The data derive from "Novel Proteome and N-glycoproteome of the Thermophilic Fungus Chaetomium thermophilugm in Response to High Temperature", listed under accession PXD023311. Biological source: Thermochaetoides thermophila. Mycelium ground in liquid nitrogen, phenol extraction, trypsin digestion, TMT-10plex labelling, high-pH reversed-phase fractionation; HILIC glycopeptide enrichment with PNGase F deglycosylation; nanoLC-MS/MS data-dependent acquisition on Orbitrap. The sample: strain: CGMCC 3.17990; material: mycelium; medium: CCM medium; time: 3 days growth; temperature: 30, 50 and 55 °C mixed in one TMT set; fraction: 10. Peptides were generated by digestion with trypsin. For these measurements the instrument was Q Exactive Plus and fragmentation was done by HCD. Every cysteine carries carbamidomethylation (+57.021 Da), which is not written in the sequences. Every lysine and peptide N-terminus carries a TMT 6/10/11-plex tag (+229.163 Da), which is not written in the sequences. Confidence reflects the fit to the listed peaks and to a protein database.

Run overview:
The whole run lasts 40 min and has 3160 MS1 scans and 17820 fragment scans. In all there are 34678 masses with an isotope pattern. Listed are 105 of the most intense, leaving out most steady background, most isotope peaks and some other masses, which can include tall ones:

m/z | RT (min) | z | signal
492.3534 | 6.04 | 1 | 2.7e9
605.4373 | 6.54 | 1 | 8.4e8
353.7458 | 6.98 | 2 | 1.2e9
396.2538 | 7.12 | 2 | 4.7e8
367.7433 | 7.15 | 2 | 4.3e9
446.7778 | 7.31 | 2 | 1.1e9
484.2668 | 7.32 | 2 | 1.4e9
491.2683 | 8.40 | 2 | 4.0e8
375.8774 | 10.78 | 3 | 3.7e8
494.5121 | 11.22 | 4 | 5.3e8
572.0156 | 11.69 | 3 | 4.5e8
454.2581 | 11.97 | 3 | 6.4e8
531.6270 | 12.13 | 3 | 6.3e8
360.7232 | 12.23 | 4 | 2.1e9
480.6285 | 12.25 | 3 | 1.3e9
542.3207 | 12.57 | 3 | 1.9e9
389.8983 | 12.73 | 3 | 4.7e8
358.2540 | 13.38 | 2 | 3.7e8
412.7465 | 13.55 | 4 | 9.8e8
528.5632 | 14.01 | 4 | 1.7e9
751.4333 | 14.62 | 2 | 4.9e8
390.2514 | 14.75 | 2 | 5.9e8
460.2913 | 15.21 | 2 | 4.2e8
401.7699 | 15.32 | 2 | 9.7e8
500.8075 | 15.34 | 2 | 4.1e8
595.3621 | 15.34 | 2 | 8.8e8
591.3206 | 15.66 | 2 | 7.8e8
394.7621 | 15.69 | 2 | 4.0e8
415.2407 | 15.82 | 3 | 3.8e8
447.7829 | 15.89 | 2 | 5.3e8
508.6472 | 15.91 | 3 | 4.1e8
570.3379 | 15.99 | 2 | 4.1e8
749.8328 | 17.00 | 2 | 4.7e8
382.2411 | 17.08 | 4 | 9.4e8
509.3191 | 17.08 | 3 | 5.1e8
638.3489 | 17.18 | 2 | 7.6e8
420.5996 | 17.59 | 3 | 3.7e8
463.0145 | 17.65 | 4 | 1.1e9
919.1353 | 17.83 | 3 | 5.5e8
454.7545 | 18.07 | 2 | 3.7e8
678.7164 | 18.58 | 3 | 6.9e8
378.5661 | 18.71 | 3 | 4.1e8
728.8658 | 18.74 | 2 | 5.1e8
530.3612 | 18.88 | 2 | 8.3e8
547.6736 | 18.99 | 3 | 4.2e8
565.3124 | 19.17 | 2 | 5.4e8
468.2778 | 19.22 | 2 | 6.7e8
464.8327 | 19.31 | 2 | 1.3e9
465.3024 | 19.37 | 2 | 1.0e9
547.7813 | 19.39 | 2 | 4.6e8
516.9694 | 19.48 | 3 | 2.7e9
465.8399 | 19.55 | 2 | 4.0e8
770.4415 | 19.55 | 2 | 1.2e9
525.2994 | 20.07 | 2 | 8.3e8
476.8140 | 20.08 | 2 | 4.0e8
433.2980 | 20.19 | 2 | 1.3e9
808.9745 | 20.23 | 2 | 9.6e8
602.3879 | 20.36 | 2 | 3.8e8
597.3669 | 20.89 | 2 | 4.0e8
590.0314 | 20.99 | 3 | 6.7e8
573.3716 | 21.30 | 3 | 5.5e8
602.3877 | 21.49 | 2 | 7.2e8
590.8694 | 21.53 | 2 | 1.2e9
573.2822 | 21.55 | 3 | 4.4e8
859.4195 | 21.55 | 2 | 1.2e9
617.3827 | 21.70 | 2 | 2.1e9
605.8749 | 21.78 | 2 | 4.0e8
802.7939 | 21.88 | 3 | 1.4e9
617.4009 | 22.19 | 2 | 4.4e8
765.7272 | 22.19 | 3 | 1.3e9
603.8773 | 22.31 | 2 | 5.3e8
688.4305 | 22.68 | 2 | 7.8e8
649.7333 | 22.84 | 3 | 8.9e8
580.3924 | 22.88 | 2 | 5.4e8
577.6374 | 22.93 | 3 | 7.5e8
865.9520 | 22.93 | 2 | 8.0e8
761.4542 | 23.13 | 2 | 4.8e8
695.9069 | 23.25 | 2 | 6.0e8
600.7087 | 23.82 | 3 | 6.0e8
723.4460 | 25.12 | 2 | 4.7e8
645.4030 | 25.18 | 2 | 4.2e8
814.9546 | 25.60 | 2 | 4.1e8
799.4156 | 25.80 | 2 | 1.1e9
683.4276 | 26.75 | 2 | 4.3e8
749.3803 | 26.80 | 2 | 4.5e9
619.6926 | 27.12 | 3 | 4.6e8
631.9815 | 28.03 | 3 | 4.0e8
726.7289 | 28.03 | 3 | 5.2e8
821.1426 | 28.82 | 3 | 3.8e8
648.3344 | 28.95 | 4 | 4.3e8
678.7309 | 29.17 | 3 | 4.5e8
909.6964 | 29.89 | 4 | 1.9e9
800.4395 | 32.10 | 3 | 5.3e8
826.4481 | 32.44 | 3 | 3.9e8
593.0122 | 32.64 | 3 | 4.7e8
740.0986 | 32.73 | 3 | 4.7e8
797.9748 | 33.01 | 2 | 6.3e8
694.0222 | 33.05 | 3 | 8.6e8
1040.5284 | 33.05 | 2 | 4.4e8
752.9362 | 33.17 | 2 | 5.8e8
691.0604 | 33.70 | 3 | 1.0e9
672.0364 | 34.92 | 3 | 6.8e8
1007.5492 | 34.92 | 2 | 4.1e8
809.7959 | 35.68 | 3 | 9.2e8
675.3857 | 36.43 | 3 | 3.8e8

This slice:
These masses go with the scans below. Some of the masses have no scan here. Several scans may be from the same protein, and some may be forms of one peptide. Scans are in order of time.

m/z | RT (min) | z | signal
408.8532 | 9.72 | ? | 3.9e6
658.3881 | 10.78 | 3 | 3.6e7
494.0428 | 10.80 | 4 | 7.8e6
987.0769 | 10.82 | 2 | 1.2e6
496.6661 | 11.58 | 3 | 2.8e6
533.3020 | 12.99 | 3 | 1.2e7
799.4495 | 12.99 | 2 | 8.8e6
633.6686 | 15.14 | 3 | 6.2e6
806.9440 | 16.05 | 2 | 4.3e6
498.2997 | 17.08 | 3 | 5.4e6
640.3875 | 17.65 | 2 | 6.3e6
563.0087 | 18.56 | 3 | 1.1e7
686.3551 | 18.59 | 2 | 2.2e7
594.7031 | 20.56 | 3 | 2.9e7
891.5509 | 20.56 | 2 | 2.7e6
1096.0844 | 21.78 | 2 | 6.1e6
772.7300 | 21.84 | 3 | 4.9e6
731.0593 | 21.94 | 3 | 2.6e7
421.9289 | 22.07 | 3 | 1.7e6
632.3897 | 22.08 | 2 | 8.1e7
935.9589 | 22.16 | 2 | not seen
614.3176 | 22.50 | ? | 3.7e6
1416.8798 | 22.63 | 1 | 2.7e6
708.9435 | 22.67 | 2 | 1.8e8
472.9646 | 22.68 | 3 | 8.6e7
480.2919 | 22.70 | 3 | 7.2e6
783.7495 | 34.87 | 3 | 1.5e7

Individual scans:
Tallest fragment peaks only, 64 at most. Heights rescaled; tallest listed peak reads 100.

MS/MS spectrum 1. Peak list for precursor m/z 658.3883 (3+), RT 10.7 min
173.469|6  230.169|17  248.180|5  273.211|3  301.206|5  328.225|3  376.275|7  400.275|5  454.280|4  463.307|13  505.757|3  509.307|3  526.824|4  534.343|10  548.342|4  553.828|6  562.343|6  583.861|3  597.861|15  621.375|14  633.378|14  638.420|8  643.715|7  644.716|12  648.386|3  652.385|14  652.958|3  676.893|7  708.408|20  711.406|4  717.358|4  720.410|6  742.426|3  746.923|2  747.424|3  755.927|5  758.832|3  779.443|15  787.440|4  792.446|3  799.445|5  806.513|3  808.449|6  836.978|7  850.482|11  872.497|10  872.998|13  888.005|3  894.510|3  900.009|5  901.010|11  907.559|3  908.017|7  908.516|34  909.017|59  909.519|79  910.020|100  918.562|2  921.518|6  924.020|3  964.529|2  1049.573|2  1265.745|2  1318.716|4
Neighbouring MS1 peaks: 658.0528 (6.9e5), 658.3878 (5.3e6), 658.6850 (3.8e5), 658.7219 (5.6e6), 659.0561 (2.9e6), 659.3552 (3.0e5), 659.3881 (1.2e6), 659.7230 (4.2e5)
Rank 1: AVVRPATQAAASSASK [very strong, 99%]
Source protein: NADH-ubiquinone oxidoreductase-like protein (CTHT_0029890, G0S8H4, Chaetomium thermophilum)
Fragment assignments:
whole tag: 230.169
a_1: 273.211
b_1: 301.206
b_4++: 328.225
y_1: 376.275
b_2: 400.275
b_7-NH3++: 454.280
y_2: 463.307
b_8++: 526.824
y_3: 534.343
b_9-NH3++: 553.828
b_9++: 562.343
b_10++: 597.861
y_4: 621.375
b_11++: 633.378
b_4-NH3: 638.420
p-H2O+++: 652.385
b_12++: 676.893
y_5: 708.408
b_13-H2O++: 711.406
b_13++: 720.410
b_14-H2O++: 746.923
b_14-H2O++ isotope: 747.424
b_14++: 755.927
y_6: 779.443
y_14++: 787.440
b_15++: 799.445
b_6-NH3: 806.513
y_15++: 836.978
y_7: 850.482
b_7-NH3: 907.559
y_8: 921.518
y_9: 1049.573
b_11: 1265.745
y_12: 1318.716

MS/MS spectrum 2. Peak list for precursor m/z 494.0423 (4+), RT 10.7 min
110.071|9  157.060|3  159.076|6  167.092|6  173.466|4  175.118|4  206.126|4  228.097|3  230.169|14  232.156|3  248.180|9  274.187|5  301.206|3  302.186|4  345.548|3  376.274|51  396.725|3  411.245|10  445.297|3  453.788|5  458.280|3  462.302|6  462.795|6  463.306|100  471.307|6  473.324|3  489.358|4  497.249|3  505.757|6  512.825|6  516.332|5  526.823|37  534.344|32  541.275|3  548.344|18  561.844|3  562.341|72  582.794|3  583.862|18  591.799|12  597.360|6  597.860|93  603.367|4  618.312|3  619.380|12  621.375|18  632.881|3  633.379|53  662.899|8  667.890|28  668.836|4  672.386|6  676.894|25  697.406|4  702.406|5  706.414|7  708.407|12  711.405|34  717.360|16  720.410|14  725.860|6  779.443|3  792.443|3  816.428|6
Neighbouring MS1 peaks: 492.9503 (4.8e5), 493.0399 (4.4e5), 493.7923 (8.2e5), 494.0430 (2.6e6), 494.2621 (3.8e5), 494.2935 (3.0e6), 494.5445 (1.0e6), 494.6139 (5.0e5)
Same neutral mass as scan 1, in a different charge state and at about the same time. Shared peaks include scan 1's b_12++, b_13++, y_1, y_2, y_3, y_4, y_5 and y_6.
Rank 1: AVVRPATQAAASSASK [very strong, 99%]
Source protein: NADH-ubiquinone oxidoreductase-like protein (CTHT_0029890, G0S8H4, Chaetomium thermophilum)
Fragment assignments:
internal-AS: 159.076
whole tag: 230.169
y_2++: 232.156
b_1: 301.206
y_4-H2O++: 302.186
y_1: 376.274
y_2-H2O: 445.297
b_7-H2O++: 453.788
b_7++: 462.795
y_2: 463.306
y_3-H2O: 516.332
b_8++: 526.823
y_3: 534.344
b_9++: 562.341
b_10++: 597.860
y_4-H2O: 603.367
y_4: 621.375
b_11++: 633.379
b_12-H2O++: 667.890
b_12++: 676.894
y_5: 708.407
b_13-H2O++: 711.405
b_13++: 720.410
y_6: 779.443

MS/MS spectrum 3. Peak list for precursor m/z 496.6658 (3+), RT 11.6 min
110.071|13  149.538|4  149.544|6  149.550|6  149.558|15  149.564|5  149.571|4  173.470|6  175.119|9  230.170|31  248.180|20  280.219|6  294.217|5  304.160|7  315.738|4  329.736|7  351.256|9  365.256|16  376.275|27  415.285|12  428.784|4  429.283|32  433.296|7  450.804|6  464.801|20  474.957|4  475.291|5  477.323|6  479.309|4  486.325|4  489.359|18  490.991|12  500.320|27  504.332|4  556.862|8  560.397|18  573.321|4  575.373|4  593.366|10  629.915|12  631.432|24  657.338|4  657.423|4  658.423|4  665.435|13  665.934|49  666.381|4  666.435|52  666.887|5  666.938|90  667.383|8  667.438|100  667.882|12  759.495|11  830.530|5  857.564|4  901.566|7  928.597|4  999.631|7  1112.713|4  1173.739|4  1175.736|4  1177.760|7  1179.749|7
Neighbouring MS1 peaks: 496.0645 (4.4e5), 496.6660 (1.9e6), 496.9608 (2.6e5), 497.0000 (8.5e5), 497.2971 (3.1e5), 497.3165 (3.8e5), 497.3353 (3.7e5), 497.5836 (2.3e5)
Rank 1: KAAQAALK [very strong, 99%]
Source protein: 60S ribosomal protein L25-like protein (CTHT_0023650, G0S507, Chaetomium thermophilum)
Fragment assignments:
whole tag: 230.170
b_1++: 294.217
b_2++: 329.736
b_3++: 365.256
y_1: 376.275
b_4++: 429.283
b_5++: 464.801
y_2: 489.359
p-NH3+++: 490.991
b_6++: 500.320
b_7++: 556.862
y_3: 560.397
y_4: 631.432
y_5: 759.495
y_6: 830.530
b_4: 857.564
y_7: 901.566
b_5: 928.597
b_6: 999.631
b_7: 1112.713

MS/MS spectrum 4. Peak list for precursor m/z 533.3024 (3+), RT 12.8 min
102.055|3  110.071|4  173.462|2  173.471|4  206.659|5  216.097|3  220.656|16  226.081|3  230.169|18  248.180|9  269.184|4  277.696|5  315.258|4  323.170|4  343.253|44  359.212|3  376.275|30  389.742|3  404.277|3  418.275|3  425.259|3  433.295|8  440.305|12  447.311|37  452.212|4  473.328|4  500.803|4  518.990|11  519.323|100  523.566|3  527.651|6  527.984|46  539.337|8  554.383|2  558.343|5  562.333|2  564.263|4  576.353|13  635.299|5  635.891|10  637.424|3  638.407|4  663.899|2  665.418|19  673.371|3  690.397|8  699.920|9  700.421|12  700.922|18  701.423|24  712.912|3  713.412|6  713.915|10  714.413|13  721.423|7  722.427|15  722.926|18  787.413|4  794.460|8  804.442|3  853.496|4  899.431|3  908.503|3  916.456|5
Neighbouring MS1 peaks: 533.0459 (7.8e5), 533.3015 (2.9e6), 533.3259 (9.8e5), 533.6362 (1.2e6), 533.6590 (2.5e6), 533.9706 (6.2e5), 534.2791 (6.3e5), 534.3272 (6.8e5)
Rank 1: LPPQENNEAK [very strong, 99%]
Source protein: Acyl-protein thioesterase 1 (CTHT_0012390, G0S154, Chaetomium thermophilum)
Fragment assignments:
Imm-E: 102.055
whole tag: 230.169
a_1: 315.258
internal-PPQ: 323.170
b_1: 343.253
y_1: 376.275
b_2: 440.305
y_2: 447.311
internal-PPQE: 452.212
y_3-H2O: 558.343
y_3: 576.353
a_4: 637.424
b_4: 665.418
y_4-NH3: 673.371
y_4: 690.397
y_5-NH3: 787.413
b_5: 794.460
y_5: 804.442
b_6: 908.503
y_6-NH3: 916.456

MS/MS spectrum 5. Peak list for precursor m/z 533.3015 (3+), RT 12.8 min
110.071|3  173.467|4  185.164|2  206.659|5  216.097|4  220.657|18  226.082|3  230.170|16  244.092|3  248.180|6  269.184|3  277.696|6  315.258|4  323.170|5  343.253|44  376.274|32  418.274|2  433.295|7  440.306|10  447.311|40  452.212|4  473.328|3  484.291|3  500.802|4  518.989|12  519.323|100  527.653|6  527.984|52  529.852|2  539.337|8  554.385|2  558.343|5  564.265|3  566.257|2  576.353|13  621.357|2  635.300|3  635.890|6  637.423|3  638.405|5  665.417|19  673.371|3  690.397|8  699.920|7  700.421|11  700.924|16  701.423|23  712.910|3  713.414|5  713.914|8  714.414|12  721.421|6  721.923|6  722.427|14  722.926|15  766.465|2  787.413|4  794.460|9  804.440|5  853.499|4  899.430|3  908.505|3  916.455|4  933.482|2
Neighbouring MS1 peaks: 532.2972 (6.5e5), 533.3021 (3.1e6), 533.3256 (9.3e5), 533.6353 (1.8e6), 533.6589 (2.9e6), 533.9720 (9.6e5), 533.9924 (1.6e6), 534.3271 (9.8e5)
Same precursor as scan 4 and at about the same time. The peaks in common include that scan's b_4, b_5, b_6, y_1, y_2, y_3, y_4 and y_5.
Rank 1: LPPQENNEAK [very strong, 99%]
Source protein: Acyl-protein thioesterase 1 (CTHT_0012390, G0S154, Chaetomium thermophilum)
Fragment assignments:
whole tag: 230.170
a_1: 315.258
internal-PPQ: 323.170
b_1: 343.253
y_1: 376.274
b_2: 440.306
y_2: 447.311
internal-PPQE: 452.212
y_3-H2O: 558.343
internal-PPQEN: 566.257
y_3: 576.353
a_4: 637.423
b_4: 665.417
y_4-NH3: 673.371
y_4: 690.397
a_5: 766.465
y_5-NH3: 787.413
b_5: 794.460
y_5: 804.440
b_6: 908.505
y_6-NH3: 916.455
y_6: 933.482

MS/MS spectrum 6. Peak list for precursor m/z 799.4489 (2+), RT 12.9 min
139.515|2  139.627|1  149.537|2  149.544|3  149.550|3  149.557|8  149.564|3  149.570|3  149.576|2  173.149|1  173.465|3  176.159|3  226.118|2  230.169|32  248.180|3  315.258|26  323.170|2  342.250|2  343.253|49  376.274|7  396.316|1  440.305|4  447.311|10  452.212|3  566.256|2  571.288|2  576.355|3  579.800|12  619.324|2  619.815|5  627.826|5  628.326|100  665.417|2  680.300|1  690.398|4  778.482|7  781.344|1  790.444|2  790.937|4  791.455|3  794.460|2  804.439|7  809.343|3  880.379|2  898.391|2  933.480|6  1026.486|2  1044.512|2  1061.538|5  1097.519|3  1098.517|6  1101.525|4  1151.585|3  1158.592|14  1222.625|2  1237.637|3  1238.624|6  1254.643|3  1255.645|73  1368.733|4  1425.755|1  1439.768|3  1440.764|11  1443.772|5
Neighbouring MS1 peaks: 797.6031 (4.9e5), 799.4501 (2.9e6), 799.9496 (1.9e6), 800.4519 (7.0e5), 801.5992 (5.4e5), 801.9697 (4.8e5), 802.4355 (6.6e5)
The same neutral mass as scan 5, at another charge and at about the same time. Shared peaks include that scan's b_4, b_5, y_1, y_2, y_3, y_4, y_5 and y_6.
Rank 1: LPPQENNEAK [very strong, 99%]
Source protein: Acyl-protein thioesterase 1 (CTHT_0012390, G0S154, Chaetomium thermophilum)
Fragment assignments:
internal-PQ: 226.118
whole tag: 230.169
a_1: 315.258
internal-PPQ: 323.170
b_1: 343.253
y_1: 376.274
b_2: 440.305
y_2: 447.311
internal-PPQE: 452.212
internal-PPQEN: 566.256
y_8-NH3++: 571.288
y_3: 576.355
y_8++: 579.800
y_9-H2O++: 619.324
y_9-NH3++: 619.815
y_9++: 628.326
b_4: 665.417
internal-PPQENN: 680.300
y_4: 690.398
p-H2O++: 790.444
p-NH3++: 790.937
b_5: 794.460
y_5: 804.439
y_6: 933.480
y_7-NH3: 1044.512
y_7: 1061.538
b_8: 1151.585
y_8: 1158.592
b_9: 1222.625
y_9-H2O: 1237.637
y_9-NH3: 1238.624
y_9: 1255.645

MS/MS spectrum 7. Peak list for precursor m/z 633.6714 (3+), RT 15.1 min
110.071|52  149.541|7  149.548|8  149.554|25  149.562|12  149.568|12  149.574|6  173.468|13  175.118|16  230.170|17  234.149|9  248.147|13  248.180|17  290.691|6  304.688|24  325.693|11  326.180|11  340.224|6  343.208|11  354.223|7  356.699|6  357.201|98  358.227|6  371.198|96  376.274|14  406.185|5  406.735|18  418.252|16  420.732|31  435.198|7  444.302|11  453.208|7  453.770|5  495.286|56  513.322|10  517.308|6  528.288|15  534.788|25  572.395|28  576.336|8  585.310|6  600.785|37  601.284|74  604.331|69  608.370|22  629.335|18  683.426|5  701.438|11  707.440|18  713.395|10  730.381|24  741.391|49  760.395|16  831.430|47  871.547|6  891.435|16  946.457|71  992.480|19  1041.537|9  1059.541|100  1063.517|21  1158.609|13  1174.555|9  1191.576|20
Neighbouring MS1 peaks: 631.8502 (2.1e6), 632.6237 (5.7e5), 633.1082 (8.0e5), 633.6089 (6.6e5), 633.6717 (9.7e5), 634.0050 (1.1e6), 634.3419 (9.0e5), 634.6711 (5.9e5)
Rank 1: ITCHVLDTTTGQPAR [very strong, 99%]
Source protein: 5-hydroxyisourate hydrolase (CTHT_0061640, G0SFD3, Chaetomium thermophilum)
Fragment assignments:
Imm-H: 110.071
y_1: 175.118
whole tag: 230.170
y_3-NH3: 326.180
y_3: 343.208
b_4++: 371.198
b_5++: 420.732
b_2: 444.302
y_5: 528.288
b_7++: 534.788
a_3: 576.336
b_8++: 585.310
b_3: 604.331
y_6: 629.335
a_4: 713.395
y_7: 730.381
b_4: 741.391
y_8: 831.430
y_9: 946.457
y_10-H2O: 1041.537
y_10: 1059.541
y_11: 1158.609

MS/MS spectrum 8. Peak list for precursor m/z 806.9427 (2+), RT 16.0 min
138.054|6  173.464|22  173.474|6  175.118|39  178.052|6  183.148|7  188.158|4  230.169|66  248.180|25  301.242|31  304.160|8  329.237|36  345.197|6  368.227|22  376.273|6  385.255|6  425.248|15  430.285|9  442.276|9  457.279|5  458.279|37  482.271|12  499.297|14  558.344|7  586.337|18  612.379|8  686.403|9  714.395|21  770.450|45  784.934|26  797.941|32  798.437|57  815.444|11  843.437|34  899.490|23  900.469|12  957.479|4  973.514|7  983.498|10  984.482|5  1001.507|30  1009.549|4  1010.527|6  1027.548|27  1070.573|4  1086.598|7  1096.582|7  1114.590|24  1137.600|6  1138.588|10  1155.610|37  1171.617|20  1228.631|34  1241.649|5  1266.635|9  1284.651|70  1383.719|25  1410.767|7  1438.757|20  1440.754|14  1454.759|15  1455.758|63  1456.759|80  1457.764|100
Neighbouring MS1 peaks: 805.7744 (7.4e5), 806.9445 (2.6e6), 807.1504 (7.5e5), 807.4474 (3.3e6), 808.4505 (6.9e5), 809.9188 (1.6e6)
Rank 1: VEQQEGTLGGPIR [very strong, 99%]
Source protein: Putative cohesin complex protein (CTHT_0056640, G0SCB6, Chaetomium thermophilum)
Fragment assignments:
y_1: 175.118
whole tag: 230.169
a_1: 301.242
b_1: 329.237
y_3-NH3: 368.227
y_3: 385.255
y_4-NH3: 425.248
a_2: 430.285
y_4: 442.276
b_2: 458.279
y_5-NH3: 482.271
y_5: 499.297
a_3: 558.344
b_3: 586.337
y_6: 612.379
a_4: 686.403
b_4: 714.395
y_8: 770.450
p-H2O++: 797.941
p-NH3++: 798.437
a_5: 815.444
b_5: 843.437
y_9: 899.490
a_7: 973.514
b_7-H2O: 983.498
b_7-NH3: 984.482
b_7: 1001.507
y_10-NH3: 1010.527
y_10: 1027.548
a_8: 1086.598
b_8-H2O: 1096.582
b_8: 1114.590
y_11-H2O: 1137.600
y_11-NH3: 1138.588
y_11: 1155.610
b_9: 1171.617
b_10: 1228.631
y_12-H2O: 1266.635
y_12: 1284.651
a_12: 1410.767
b_12: 1438.757

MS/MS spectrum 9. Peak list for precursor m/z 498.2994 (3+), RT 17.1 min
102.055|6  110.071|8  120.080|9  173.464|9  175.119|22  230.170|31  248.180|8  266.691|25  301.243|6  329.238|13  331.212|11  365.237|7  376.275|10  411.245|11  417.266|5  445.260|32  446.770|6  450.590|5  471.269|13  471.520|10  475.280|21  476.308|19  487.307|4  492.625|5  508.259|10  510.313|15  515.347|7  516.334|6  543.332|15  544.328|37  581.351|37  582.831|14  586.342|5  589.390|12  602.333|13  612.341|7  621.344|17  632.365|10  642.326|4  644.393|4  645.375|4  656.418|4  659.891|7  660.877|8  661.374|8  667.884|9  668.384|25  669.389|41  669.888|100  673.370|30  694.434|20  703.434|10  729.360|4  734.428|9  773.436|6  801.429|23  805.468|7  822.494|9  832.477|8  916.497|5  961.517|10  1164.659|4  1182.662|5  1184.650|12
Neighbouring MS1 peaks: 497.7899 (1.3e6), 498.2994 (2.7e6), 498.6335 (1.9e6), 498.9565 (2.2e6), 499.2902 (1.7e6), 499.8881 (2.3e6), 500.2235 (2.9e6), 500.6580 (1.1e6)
Rank 1: VFLNEEKR [very strong, 99%]
Source protein: Uncharacterized protein (CTHT_0068620, G0SH42, Chaetomium thermophilum)
Fragment assignments:
Imm-E: 102.055
Imm-F: 120.080
y_1: 175.119
whole tag: 230.170
y_2++: 266.691
a_1: 301.243
b_1: 329.238
y_3++: 331.212
b_2: 476.308
p-NH3+++: 492.625
y_2-NH3: 515.347
y_7++: 582.831
b_3: 589.390
y_3-NH3: 644.393
b_7++: 659.891
b_4: 703.434
y_4-NH3: 773.436
b_5: 832.477
b_6: 961.517
y_7: 1164.659
Probable second peptide in the scan: SGAVEQLAVHVR, 3+, precursor 498.96. Ions: y_3 411.245, b_3 445.260, y_4 510.313, b_4 544.328, y_5 581.351, b_5 673.370, y_6 694.434, b_6 801.429, y_7 822.494

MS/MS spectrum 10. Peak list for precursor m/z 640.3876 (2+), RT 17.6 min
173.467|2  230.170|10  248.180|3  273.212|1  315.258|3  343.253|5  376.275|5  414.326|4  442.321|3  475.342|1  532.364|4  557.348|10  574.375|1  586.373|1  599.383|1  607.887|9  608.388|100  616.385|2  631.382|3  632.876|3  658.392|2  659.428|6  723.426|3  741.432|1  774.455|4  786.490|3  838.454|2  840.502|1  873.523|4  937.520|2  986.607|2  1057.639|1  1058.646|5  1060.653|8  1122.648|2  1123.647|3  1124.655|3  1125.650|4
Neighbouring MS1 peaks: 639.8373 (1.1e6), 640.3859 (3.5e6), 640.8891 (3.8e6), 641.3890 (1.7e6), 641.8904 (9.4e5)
Rank 1: LVDTM[Oxidation]VK [very strong, 99%]
Source protein: NADH-ubiquinone oxidoreductase-like protein (CTHT_0029890, G0S8H4, Chaetomium thermophilum)
Fragment assignments:
whole tag: 230.170
a_1: 315.258
b_1: 343.253
y_1: 376.275
a_2: 414.326
b_2: 442.321
y_2: 475.342
b_3: 557.348
p-CH4SO++: 608.388
p-H2O++: 631.382
b_4: 658.392
y_4-CH4SO: 659.428
y_4: 723.426
b_5-CH4SO: 741.432
y_5-CH4SO: 774.455
y_5: 838.454
b_6-CH4SO: 840.502
y_6-CH4SO: 873.523
y_6: 937.520

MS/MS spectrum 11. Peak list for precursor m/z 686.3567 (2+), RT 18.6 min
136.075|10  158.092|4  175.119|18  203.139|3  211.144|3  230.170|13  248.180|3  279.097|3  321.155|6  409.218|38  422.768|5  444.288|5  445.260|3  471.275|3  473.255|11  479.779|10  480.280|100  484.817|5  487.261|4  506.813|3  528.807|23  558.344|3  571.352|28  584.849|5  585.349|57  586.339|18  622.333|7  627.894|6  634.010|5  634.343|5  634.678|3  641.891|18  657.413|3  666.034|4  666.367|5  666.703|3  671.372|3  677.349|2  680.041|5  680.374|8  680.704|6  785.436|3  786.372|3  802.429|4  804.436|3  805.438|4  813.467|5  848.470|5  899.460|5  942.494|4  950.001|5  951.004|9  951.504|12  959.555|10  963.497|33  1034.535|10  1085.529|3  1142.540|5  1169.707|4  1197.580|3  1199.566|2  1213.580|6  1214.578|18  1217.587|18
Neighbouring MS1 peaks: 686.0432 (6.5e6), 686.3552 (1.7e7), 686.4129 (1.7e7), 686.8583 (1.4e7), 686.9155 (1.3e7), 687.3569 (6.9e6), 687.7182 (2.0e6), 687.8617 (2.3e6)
Rank 1: GGEIVYDAYR [very strong, 99%]
Source protein: Uncharacterized protein (CTHT_0055930, G0SC49, Chaetomium thermophilum)
Fragment assignments:
Imm-Y: 136.075
y_1-NH3: 158.092
y_1: 175.119
whole tag: 230.170
y_2-NH3: 321.155
y_3: 409.218
a_3: 445.260
b_3: 473.255
a_4: 558.344
b_4: 586.339
p-H2O++: 677.349
y_6: 786.372
b_6: 848.470
y_7: 899.460
b_7: 963.497
b_8: 1034.535
y_9: 1085.529

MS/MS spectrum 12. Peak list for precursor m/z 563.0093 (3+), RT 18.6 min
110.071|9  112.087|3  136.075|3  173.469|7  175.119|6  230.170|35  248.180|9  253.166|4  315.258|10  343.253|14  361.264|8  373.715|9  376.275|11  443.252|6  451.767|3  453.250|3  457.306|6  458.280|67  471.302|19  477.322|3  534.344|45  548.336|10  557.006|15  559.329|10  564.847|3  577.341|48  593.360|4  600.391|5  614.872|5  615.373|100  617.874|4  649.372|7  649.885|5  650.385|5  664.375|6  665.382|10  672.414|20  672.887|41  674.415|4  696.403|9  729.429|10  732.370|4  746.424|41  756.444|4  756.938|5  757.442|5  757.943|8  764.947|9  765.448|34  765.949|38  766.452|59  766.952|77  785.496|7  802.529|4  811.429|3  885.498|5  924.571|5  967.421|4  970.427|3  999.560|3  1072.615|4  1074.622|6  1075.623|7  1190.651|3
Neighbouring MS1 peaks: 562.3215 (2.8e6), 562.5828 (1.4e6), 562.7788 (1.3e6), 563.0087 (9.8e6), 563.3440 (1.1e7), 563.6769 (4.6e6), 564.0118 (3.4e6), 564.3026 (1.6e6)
Rank 1: IN[Deamidated]TLIRPDGTK [very strong, 99%]
Source protein: 60S ribosomal protein L25-like protein (CTHT_0023650, G0S507, Chaetomium thermophilum)
Fragment assignments:
Imm-R-NH3: 112.087
whole tag: 230.170
a_1: 315.258
b_1: 343.253
y_5++: 373.715
y_1: 376.275
y_6-NH3++: 443.252
y_6++: 451.767
b_2: 458.280
b_6++: 471.302
y_2: 477.322
y_3: 534.344
p-H2O+++: 557.006
b_3: 559.329
y_8++: 564.847
b_8++: 577.341
y_9++: 615.373
y_4: 649.372
y_10-NH3++: 664.375
b_4: 672.414
y_10++: 672.887
y_5: 746.424
b_5: 785.496
y_6-NH3: 885.498
b_6-NH3: 924.571

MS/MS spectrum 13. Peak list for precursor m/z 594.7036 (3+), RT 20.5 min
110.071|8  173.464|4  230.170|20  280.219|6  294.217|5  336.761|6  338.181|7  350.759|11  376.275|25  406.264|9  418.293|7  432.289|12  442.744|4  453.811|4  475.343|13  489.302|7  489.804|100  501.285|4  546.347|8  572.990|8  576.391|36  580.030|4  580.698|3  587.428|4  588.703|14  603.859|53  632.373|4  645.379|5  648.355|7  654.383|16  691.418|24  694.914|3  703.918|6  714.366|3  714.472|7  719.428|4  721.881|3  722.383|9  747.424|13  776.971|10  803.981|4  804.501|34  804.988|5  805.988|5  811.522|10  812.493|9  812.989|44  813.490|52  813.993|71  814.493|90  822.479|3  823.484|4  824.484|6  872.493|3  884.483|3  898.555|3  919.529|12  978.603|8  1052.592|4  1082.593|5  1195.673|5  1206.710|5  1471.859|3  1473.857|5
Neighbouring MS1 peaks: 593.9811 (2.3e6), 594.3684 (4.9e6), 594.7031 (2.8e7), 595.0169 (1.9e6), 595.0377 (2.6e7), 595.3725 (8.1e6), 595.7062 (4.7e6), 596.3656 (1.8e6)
Rank 1: KLYDIDTVK [very strong, 99%]
Source protein: 60S ribosomal protein L25-like protein (CTHT_0023650, G0S507, Chaetomium thermophilum)
Fragment assignments:
whole tag: 230.170
b_1++: 294.217
b_2++: 350.759
y_1: 376.275
b_3++: 432.289
y_2: 475.343
b_4++: 489.804
b_5++: 546.347
y_3: 576.391
b_1: 587.428
p-H2O+++: 588.703
b_6++: 603.859
b_7-H2O++: 645.379
b_7++: 654.383
y_4: 691.418
b_8-H2O++: 694.914
b_8++: 703.918
y_5: 804.501
y_6: 919.529
b_4: 978.603
y_7: 1082.593
y_8: 1195.673
b_6: 1206.710

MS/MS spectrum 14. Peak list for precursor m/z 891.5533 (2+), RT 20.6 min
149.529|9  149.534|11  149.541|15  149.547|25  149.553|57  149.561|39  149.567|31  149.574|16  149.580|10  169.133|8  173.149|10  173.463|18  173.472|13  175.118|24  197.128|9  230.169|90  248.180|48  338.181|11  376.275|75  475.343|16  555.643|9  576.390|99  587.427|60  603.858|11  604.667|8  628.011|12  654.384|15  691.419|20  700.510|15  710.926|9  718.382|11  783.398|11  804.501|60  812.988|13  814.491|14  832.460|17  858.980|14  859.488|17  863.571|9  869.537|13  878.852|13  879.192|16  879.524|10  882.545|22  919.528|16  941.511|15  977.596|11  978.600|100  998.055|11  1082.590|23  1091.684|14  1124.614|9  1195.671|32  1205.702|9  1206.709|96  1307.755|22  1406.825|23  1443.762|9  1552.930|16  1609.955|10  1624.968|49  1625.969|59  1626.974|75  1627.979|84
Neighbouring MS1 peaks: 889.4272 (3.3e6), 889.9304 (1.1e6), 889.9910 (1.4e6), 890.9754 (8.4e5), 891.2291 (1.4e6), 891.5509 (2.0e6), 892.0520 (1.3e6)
The same neutral mass as scan 13, at another charge and at about the same time. Recurring here: that scan's y_1, y_2, y_3, y_4, y_5, y_6, y_7 and y_8.
Rank 1: KLYDIDTVK [very strong, 99%]
Source protein: 60S ribosomal protein L25-like protein (CTHT_0023650, G0S507, Chaetomium thermophilum)
Fragment assignments:
whole tag: 230.169
y_1: 376.275
y_2: 475.343
y_3: 576.390
b_1: 587.427
b_6++: 603.858
b_7++: 654.384
y_4: 691.419
b_2: 700.510
y_5: 804.501
b_3: 863.571
p-H2O++: 882.545
y_6: 919.528
b_4: 978.600
y_7: 1082.590
b_5: 1091.684
y_8: 1195.671
b_6: 1206.709
b_7: 1307.755
b_8: 1406.825

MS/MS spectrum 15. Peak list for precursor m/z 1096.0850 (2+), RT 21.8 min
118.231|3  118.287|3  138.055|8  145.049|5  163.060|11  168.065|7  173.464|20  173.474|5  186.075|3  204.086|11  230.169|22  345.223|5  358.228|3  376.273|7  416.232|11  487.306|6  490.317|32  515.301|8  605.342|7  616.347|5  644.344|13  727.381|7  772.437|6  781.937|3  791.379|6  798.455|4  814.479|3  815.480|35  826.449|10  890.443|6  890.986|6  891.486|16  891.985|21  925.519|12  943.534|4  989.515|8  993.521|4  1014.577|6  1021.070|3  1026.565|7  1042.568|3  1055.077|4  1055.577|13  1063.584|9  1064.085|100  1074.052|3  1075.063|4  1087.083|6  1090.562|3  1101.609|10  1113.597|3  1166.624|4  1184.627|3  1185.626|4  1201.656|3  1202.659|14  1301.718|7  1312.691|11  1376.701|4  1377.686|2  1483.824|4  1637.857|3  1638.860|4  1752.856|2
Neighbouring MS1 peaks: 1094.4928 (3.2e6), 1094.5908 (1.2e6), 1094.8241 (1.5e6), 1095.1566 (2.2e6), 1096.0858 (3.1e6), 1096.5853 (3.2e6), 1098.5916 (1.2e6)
Rank 1: GEVEM[Oxidation]VVTSAQPLDNK [very strong, 99%]
Source protein: ATP synthase subunit 5, mitochondrial (CTHT_0005850, G0RY90, Chaetomium thermophilum)
Fragment assignments:
whole tag: 230.169
y_1: 376.273
b_2: 416.232
a_3: 487.306
y_2: 490.317
b_3: 515.301
y_3: 605.342
a_4: 616.347
b_4: 644.344
b_5-CH4SO: 727.381
b_5: 791.379
y_5-NH3: 798.455
y_5: 815.480
b_6-CH4SO: 826.449
b_6: 890.443
y_6-H2O: 925.519
y_6: 943.534
b_7: 989.515
y_7: 1014.577
b_8-CH4SO: 1026.565
p-CH4SO++: 1064.085
p-H2O++: 1087.083
b_8: 1090.562
y_8: 1101.609
b_9-CH4SO: 1113.597
b_10-CH4SO: 1184.627
y_9-NH3: 1185.626
y_9: 1202.659
y_10: 1301.718
b_11-CH4SO: 1312.691
b_11: 1376.701
y_12-CH4SO: 1483.824
b_14-CH4SO: 1637.857
b_14-CH4SO isotope: 1638.860

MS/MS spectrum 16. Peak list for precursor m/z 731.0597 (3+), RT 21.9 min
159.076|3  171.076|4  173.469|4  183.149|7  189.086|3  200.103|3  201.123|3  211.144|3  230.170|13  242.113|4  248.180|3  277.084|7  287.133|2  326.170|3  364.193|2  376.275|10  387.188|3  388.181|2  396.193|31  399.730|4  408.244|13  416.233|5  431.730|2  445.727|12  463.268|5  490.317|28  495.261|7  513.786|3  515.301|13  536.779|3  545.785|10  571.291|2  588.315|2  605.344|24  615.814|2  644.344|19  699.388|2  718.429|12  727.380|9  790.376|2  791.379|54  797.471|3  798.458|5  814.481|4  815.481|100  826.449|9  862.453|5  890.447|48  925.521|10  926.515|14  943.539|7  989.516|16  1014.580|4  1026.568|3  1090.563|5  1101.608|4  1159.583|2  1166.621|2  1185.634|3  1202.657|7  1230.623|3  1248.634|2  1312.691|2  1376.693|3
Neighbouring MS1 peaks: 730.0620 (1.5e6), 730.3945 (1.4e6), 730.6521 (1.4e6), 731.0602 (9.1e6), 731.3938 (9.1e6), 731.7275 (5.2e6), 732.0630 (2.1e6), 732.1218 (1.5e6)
Same neutral mass as scan 15, at another charge and at about the same time. The peaks in common include scan 15's y_1, y_2, y_3, y_5, y_6, y_7, y_8 and y_9.
Rank 1: GEVEM[Oxidation]VVTSAQPLDNK [very strong, 99%]
Source protein: ATP synthase subunit 5, mitochondrial (CTHT_0005850, G0RY90, Chaetomium thermophilum)
Fragment assignments:
internal-SA: 159.076
internal-TS-H2O: 171.076
internal-PL-CO: 183.149
internal-TS: 189.086
internal-AQ: 200.103
internal-VT: 201.123
internal-PL: 211.144
whole tag: 230.170
internal-EM[Oxidation]: 277.084
internal-SAQ: 287.133
internal-PLD: 326.170
y_1: 376.275
internal-TSAQ: 388.181
y_5-NH3++: 399.730
y_5++: 408.244
b_2: 416.233
y_6-H2O++: 463.268
y_2: 490.317
b_3: 515.301
y_3-NH3: 588.315
y_3: 605.344
b_4: 644.344
y_4: 718.429
b_5-CH4SO: 727.380
b_5: 791.379
y_5-H2O: 797.471
y_5-NH3: 798.458
y_5: 815.481
b_6-CH4SO: 826.449
a_6: 862.453
b_6: 890.447
y_6-H2O: 925.521
y_6-NH3: 926.515
y_6: 943.539
b_7: 989.516
y_7: 1014.580
b_8-CH4SO: 1026.568
b_8: 1090.563
y_8: 1101.608
b_9-H2O: 1159.583
y_9-NH3: 1185.634
y_9: 1202.657
b_10-H2O: 1230.623
b_10: 1248.634
b_11-CH4SO: 1312.691
b_11: 1376.693

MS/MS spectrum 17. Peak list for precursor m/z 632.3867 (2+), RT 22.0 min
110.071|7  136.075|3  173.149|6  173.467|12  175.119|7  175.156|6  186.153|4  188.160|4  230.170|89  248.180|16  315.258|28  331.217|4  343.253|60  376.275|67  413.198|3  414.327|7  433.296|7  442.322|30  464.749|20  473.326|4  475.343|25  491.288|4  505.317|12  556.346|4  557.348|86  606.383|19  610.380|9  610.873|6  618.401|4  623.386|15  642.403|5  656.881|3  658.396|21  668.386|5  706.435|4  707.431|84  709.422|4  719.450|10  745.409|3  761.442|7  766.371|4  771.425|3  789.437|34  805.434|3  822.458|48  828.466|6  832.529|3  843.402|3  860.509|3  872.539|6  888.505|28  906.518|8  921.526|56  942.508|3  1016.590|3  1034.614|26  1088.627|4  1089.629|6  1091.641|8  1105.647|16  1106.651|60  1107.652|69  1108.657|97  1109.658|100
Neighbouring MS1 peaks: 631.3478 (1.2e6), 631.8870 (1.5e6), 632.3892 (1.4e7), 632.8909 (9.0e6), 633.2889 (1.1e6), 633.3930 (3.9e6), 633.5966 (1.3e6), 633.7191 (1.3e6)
Against scan 10, the neutral mass is about 16.00 Da lighter. Recurring here: scan 10's b_1, b_2, b_3, b_4, y_1 and y_2. Moved by the same mass: scan 10's y_4 to 707.431, y_5 to 822.458, y_6 to 921.526.
Rank 1: LVDTMVK [very strong, 99%]
Source protein: NADH-ubiquinone oxidoreductase-like protein (CTHT_0029890, G0S8H4, Chaetomium thermophilum)
Fragment assignments:
whole tag: 230.170
a_1: 315.258
b_1: 343.253
y_1: 376.275
a_2: 414.327
b_2: 442.322
y_2: 475.343
b_3: 557.348
y_3: 606.383
p-H2O++: 623.386
b_4: 658.396
y_4: 707.431
a_5: 761.442
b_5-H2O: 771.425
b_5: 789.437
y_5-NH3: 805.434
y_5: 822.458
a_6: 860.509
b_6: 888.505
y_6: 921.526

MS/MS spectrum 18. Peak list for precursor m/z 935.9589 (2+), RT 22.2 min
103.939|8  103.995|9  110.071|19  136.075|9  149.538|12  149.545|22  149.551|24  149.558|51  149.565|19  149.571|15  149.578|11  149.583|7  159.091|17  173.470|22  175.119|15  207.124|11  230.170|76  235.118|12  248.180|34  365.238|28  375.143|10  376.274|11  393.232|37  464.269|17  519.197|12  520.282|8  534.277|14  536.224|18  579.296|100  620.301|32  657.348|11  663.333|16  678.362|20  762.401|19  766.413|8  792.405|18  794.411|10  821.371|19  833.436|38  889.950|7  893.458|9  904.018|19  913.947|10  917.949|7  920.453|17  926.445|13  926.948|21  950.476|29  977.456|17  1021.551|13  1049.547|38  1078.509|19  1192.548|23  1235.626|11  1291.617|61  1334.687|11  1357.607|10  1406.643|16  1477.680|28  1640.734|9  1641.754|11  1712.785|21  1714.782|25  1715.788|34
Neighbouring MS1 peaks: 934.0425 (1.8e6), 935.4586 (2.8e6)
Rank 1: YADVNTGVWVGSGCR selected as M+1 [very strong, 99%]
Source protein: Uncharacterized protein (CTHT_0055930, G0SC49, Chaetomium thermophilum)
Fragment assignments:
Imm-Y: 136.075
Imm-W: 159.091
y_1: 175.119
whole tag: 230.170
a_1: 365.238
y_3-NH3: 375.143
b_1: 393.232
b_2: 464.269
y_5-NH3: 519.197
y_5: 536.224
b_3: 579.296
b_4: 678.362
b_5: 792.405
y_7: 821.371
b_6: 893.458
p-H2O++: 926.445
p-NH3++: 926.948
b_7: 950.476
y_9: 977.456
a_8: 1021.551
b_8: 1049.547
y_10: 1078.509
y_11: 1192.548
b_9: 1235.626
y_12: 1291.617
b_10: 1334.687
y_13: 1406.643
y_14: 1477.680

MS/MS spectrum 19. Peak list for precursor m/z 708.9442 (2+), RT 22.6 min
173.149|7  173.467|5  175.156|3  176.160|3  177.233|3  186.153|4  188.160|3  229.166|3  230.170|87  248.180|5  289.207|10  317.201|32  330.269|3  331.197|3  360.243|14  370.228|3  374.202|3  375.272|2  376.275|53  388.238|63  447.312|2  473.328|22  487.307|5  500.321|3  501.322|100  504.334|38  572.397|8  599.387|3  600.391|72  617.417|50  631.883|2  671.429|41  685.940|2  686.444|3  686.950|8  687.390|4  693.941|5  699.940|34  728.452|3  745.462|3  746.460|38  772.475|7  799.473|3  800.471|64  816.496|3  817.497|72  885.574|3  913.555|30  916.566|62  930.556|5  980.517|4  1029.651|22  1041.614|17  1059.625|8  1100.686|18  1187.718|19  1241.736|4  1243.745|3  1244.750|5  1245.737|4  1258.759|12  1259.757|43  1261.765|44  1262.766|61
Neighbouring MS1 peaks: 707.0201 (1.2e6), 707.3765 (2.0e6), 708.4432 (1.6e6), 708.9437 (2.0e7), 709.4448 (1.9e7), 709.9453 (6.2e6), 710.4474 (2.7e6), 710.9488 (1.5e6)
Rank 1: SAIVAELQK [very strong, 99%]
Source protein: ATP synthase subunit 5, mitochondrial (CTHT_0005850, G0RY90, Chaetomium thermophilum)
Fragment assignments:
whole tag: 230.170
a_1: 289.207
b_1: 317.201
a_2: 360.243
b_2-H2O: 370.228
y_1: 376.275
b_2: 388.238
a_3: 473.328
y_2-NH3: 487.307
b_3: 501.322
y_2: 504.334
a_4: 572.397
b_4: 600.391
y_3: 617.417
b_5: 671.429
p-H2O++: 699.940
y_4-H2O: 728.452
y_4: 746.460
a_6: 772.475
b_6: 800.471
y_5: 817.497
b_7: 913.555
y_6: 916.566
y_7: 1029.651
b_8: 1041.614
y_8: 1100.686

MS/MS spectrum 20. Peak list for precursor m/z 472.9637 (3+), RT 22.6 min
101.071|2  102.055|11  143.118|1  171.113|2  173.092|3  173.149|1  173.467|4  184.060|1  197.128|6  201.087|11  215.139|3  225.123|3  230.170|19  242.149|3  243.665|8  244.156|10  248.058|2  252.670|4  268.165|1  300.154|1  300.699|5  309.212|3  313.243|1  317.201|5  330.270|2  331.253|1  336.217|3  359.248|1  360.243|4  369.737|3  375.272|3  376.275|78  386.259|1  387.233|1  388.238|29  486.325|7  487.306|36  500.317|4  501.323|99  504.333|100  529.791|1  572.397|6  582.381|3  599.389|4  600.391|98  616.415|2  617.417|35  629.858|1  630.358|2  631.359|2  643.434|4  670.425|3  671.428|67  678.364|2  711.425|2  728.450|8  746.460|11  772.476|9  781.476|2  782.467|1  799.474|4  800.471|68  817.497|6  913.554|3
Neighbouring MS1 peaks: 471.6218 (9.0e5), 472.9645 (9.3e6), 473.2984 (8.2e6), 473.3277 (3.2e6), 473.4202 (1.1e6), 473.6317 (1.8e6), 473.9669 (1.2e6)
Same neutral mass as scan 19, at another charge and at about the same time. The peaks in common include scan 19's b_5, b_6, b_7, y_1, y_2, y_3, y_4 and y_5.
Rank 1: SAIVAELQK [very strong, 99%]
Source protein: ATP synthase subunit 5, mitochondrial (CTHT_0005850, G0RY90, Chaetomium thermophilum)
Fragment assignments:
Imm-Q: 101.071
Imm-E: 102.055
internal-VA-CO: 143.118
internal-VA: 171.113
internal-AE-CO: 173.092
internal-AE: 201.087
whole tag: 230.170
internal-LQ: 242.149
y_2-NH3++: 244.156
y_2++: 252.670
internal-VAE: 300.154
y_3-NH3++: 300.699
y_3++: 309.212
b_1: 317.201
y_1-NH3: 359.248
a_2: 360.243
y_1: 376.275
b_2: 388.238
y_2-H2O: 486.325
y_2-NH3: 487.306
b_3: 501.323
y_2: 504.333
a_4: 572.397
b_4-H2O: 582.381
b_4: 600.391
y_3: 617.417
a_5: 643.434
b_5: 671.428
y_4-H2O: 728.450
y_4: 746.460
a_6: 772.476
b_6: 800.471
y_5: 817.497
b_7: 913.554

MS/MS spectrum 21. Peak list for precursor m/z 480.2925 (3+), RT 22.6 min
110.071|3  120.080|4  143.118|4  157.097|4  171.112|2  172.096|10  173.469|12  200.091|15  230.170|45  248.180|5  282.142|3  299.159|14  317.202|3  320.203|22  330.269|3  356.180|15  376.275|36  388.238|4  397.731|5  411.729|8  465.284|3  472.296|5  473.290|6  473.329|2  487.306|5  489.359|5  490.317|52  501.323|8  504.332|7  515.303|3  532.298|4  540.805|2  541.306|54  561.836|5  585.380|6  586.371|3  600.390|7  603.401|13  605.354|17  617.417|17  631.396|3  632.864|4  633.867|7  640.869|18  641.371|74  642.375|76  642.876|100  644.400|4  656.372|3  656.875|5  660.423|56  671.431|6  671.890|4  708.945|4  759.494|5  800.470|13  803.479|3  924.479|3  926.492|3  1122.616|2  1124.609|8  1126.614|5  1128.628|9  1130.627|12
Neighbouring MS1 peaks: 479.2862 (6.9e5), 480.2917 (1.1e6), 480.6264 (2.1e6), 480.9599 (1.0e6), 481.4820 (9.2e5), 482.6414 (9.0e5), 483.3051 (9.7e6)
Rank 1: SAIVAELQK and a sodium ion in place of a proton (+21.982 Da), position not fixed by the fragments [weak, 40%]
Source protein: ATP synthase subunit 5, mitochondrial (CTHT_0005850, G0RY90, Chaetomium thermophilum), if the peptide is right
Fragment assignments:
whole tag: 230.170
b_1: 317.202
y_1: 376.275
b_2: 388.238
y_5-NH3++: 411.729
a_3: 473.329
y_2-NH3: 487.306
b_3: 501.323
y_2: 504.332
y_8++: 561.836
b_4: 600.390
y_3: 617.417
b_5: 671.431

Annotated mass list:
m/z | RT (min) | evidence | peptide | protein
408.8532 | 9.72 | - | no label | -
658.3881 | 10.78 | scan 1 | AVVRPATQAAASSASK | NADH-ubiquinone oxidoreductase-like protein (G0S8H4)
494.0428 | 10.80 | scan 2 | AVVRPATQAAASSASK | NADH-ubiquinone oxidoreductase-like protein (G0S8H4)
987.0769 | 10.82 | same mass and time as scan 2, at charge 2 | AVVRPATQAAASSASK | NADH-ubiquinone oxidoreductase-like protein (G0S8H4)
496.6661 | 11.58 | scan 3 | KAAQAALK | 60S ribosomal protein L25-like protein (G0S507)
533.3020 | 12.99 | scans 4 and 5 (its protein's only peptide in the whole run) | LPPQENNEAK | Acyl-protein thioesterase 1 (G0S154) (rests on one peptide)
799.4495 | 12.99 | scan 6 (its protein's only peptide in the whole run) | LPPQENNEAK | Acyl-protein thioesterase 1 (G0S154) (rests on one peptide)
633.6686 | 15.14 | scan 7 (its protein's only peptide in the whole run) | ITCHVLDTTTGQPAR | 5-hydroxyisourate hydrolase (G0SFD3) (rests on one peptide)
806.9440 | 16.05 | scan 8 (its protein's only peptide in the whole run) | VEQQEGTLGGPIR | Putative cohesin complex protein (G0SCB6) (rests on one peptide)
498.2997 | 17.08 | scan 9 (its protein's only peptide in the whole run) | VFLNEEKR | Uncharacterized protein (G0SH42) (rests on one peptide)
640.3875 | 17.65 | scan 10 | LVDTM[Oxidation]VK | NADH-ubiquinone oxidoreductase-like protein (G0S8H4)
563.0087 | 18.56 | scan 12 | IN[Deamidated]TLIRPDGTK | 60S ribosomal protein L25-like protein (G0S507)
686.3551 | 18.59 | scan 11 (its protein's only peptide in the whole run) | GGEIVYDAYR | Uncharacterized protein (G0SC49) (rests on one peptide)
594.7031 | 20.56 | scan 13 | KLYDIDTVK | 60S ribosomal protein L25-like protein (G0S507)
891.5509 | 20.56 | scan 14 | KLYDIDTVK | 60S ribosomal protein L25-like protein (G0S507)
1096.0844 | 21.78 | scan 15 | GEVEM[Oxidation]VVTSAQPLDNK | ATP synthase subunit 5, mitochondrial (G0RY90)
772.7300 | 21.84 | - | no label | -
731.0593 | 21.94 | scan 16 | GEVEM[Oxidation]VVTSAQPLDNK | ATP synthase subunit 5, mitochondrial (G0RY90)
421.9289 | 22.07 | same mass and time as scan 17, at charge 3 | LVDTMVK | NADH-ubiquinone oxidoreductase-like protein (G0S8H4)
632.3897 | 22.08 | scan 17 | LVDTMVK | NADH-ubiquinone oxidoreductase-like protein (G0S8H4)
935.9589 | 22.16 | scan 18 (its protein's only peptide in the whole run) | YADVNTGVWVGSGCR selected as M+1 | Uncharacterized protein (G0SC49) (rests on one peptide)
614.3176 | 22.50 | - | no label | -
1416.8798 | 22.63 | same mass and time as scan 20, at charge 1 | SAIVAELQK | ATP synthase subunit 5, mitochondrial (G0RY90)
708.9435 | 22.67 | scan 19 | SAIVAELQK | ATP synthase subunit 5, mitochondrial (G0RY90)
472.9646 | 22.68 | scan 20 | SAIVAELQK | ATP synthase subunit 5, mitochondrial (G0RY90)
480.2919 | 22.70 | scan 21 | SAIVAELQK plus a sodium ion in place of a proton (+21.982 Da), site not determined (only a guess) | ATP synthase subunit 5, mitochondrial (G0RY90), if the peptide is right
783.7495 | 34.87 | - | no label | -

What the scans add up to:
- Scans 1, 2, 10 and 17: 2 peptides of NADH-ubiquinone oxidoreductase-like protein (CTHT_0029890, G0S8H4, Chaetomium thermophilum). These scans cover residues 9-24 and 232-238 of its 261 residues.
- Scans 3, 12, 13 and 14: 3 peptides of 60S ribosomal protein L25-like protein (CTHT_0023650, G0S507, Chaetomium thermophilum). These scans cover residues 22-29 and 114-133 of its 156 residues.
- Scans 11 and 18: 2 peptides of Uncharacterized protein (CTHT_0055930, G0SC49, Chaetomium thermophilum). These scans cover residues 365-379 and 381-390 of its 392 residues.
- Scans 15, 16, 19 and 20: 2 peptides of ATP synthase subunit 5, mitochondrial (CTHT_0005850, G0RY90, Chaetomium thermophilum). These scans cover residues 98-106 and 147-162 of its 225 residues. Scan 21 may belong here too.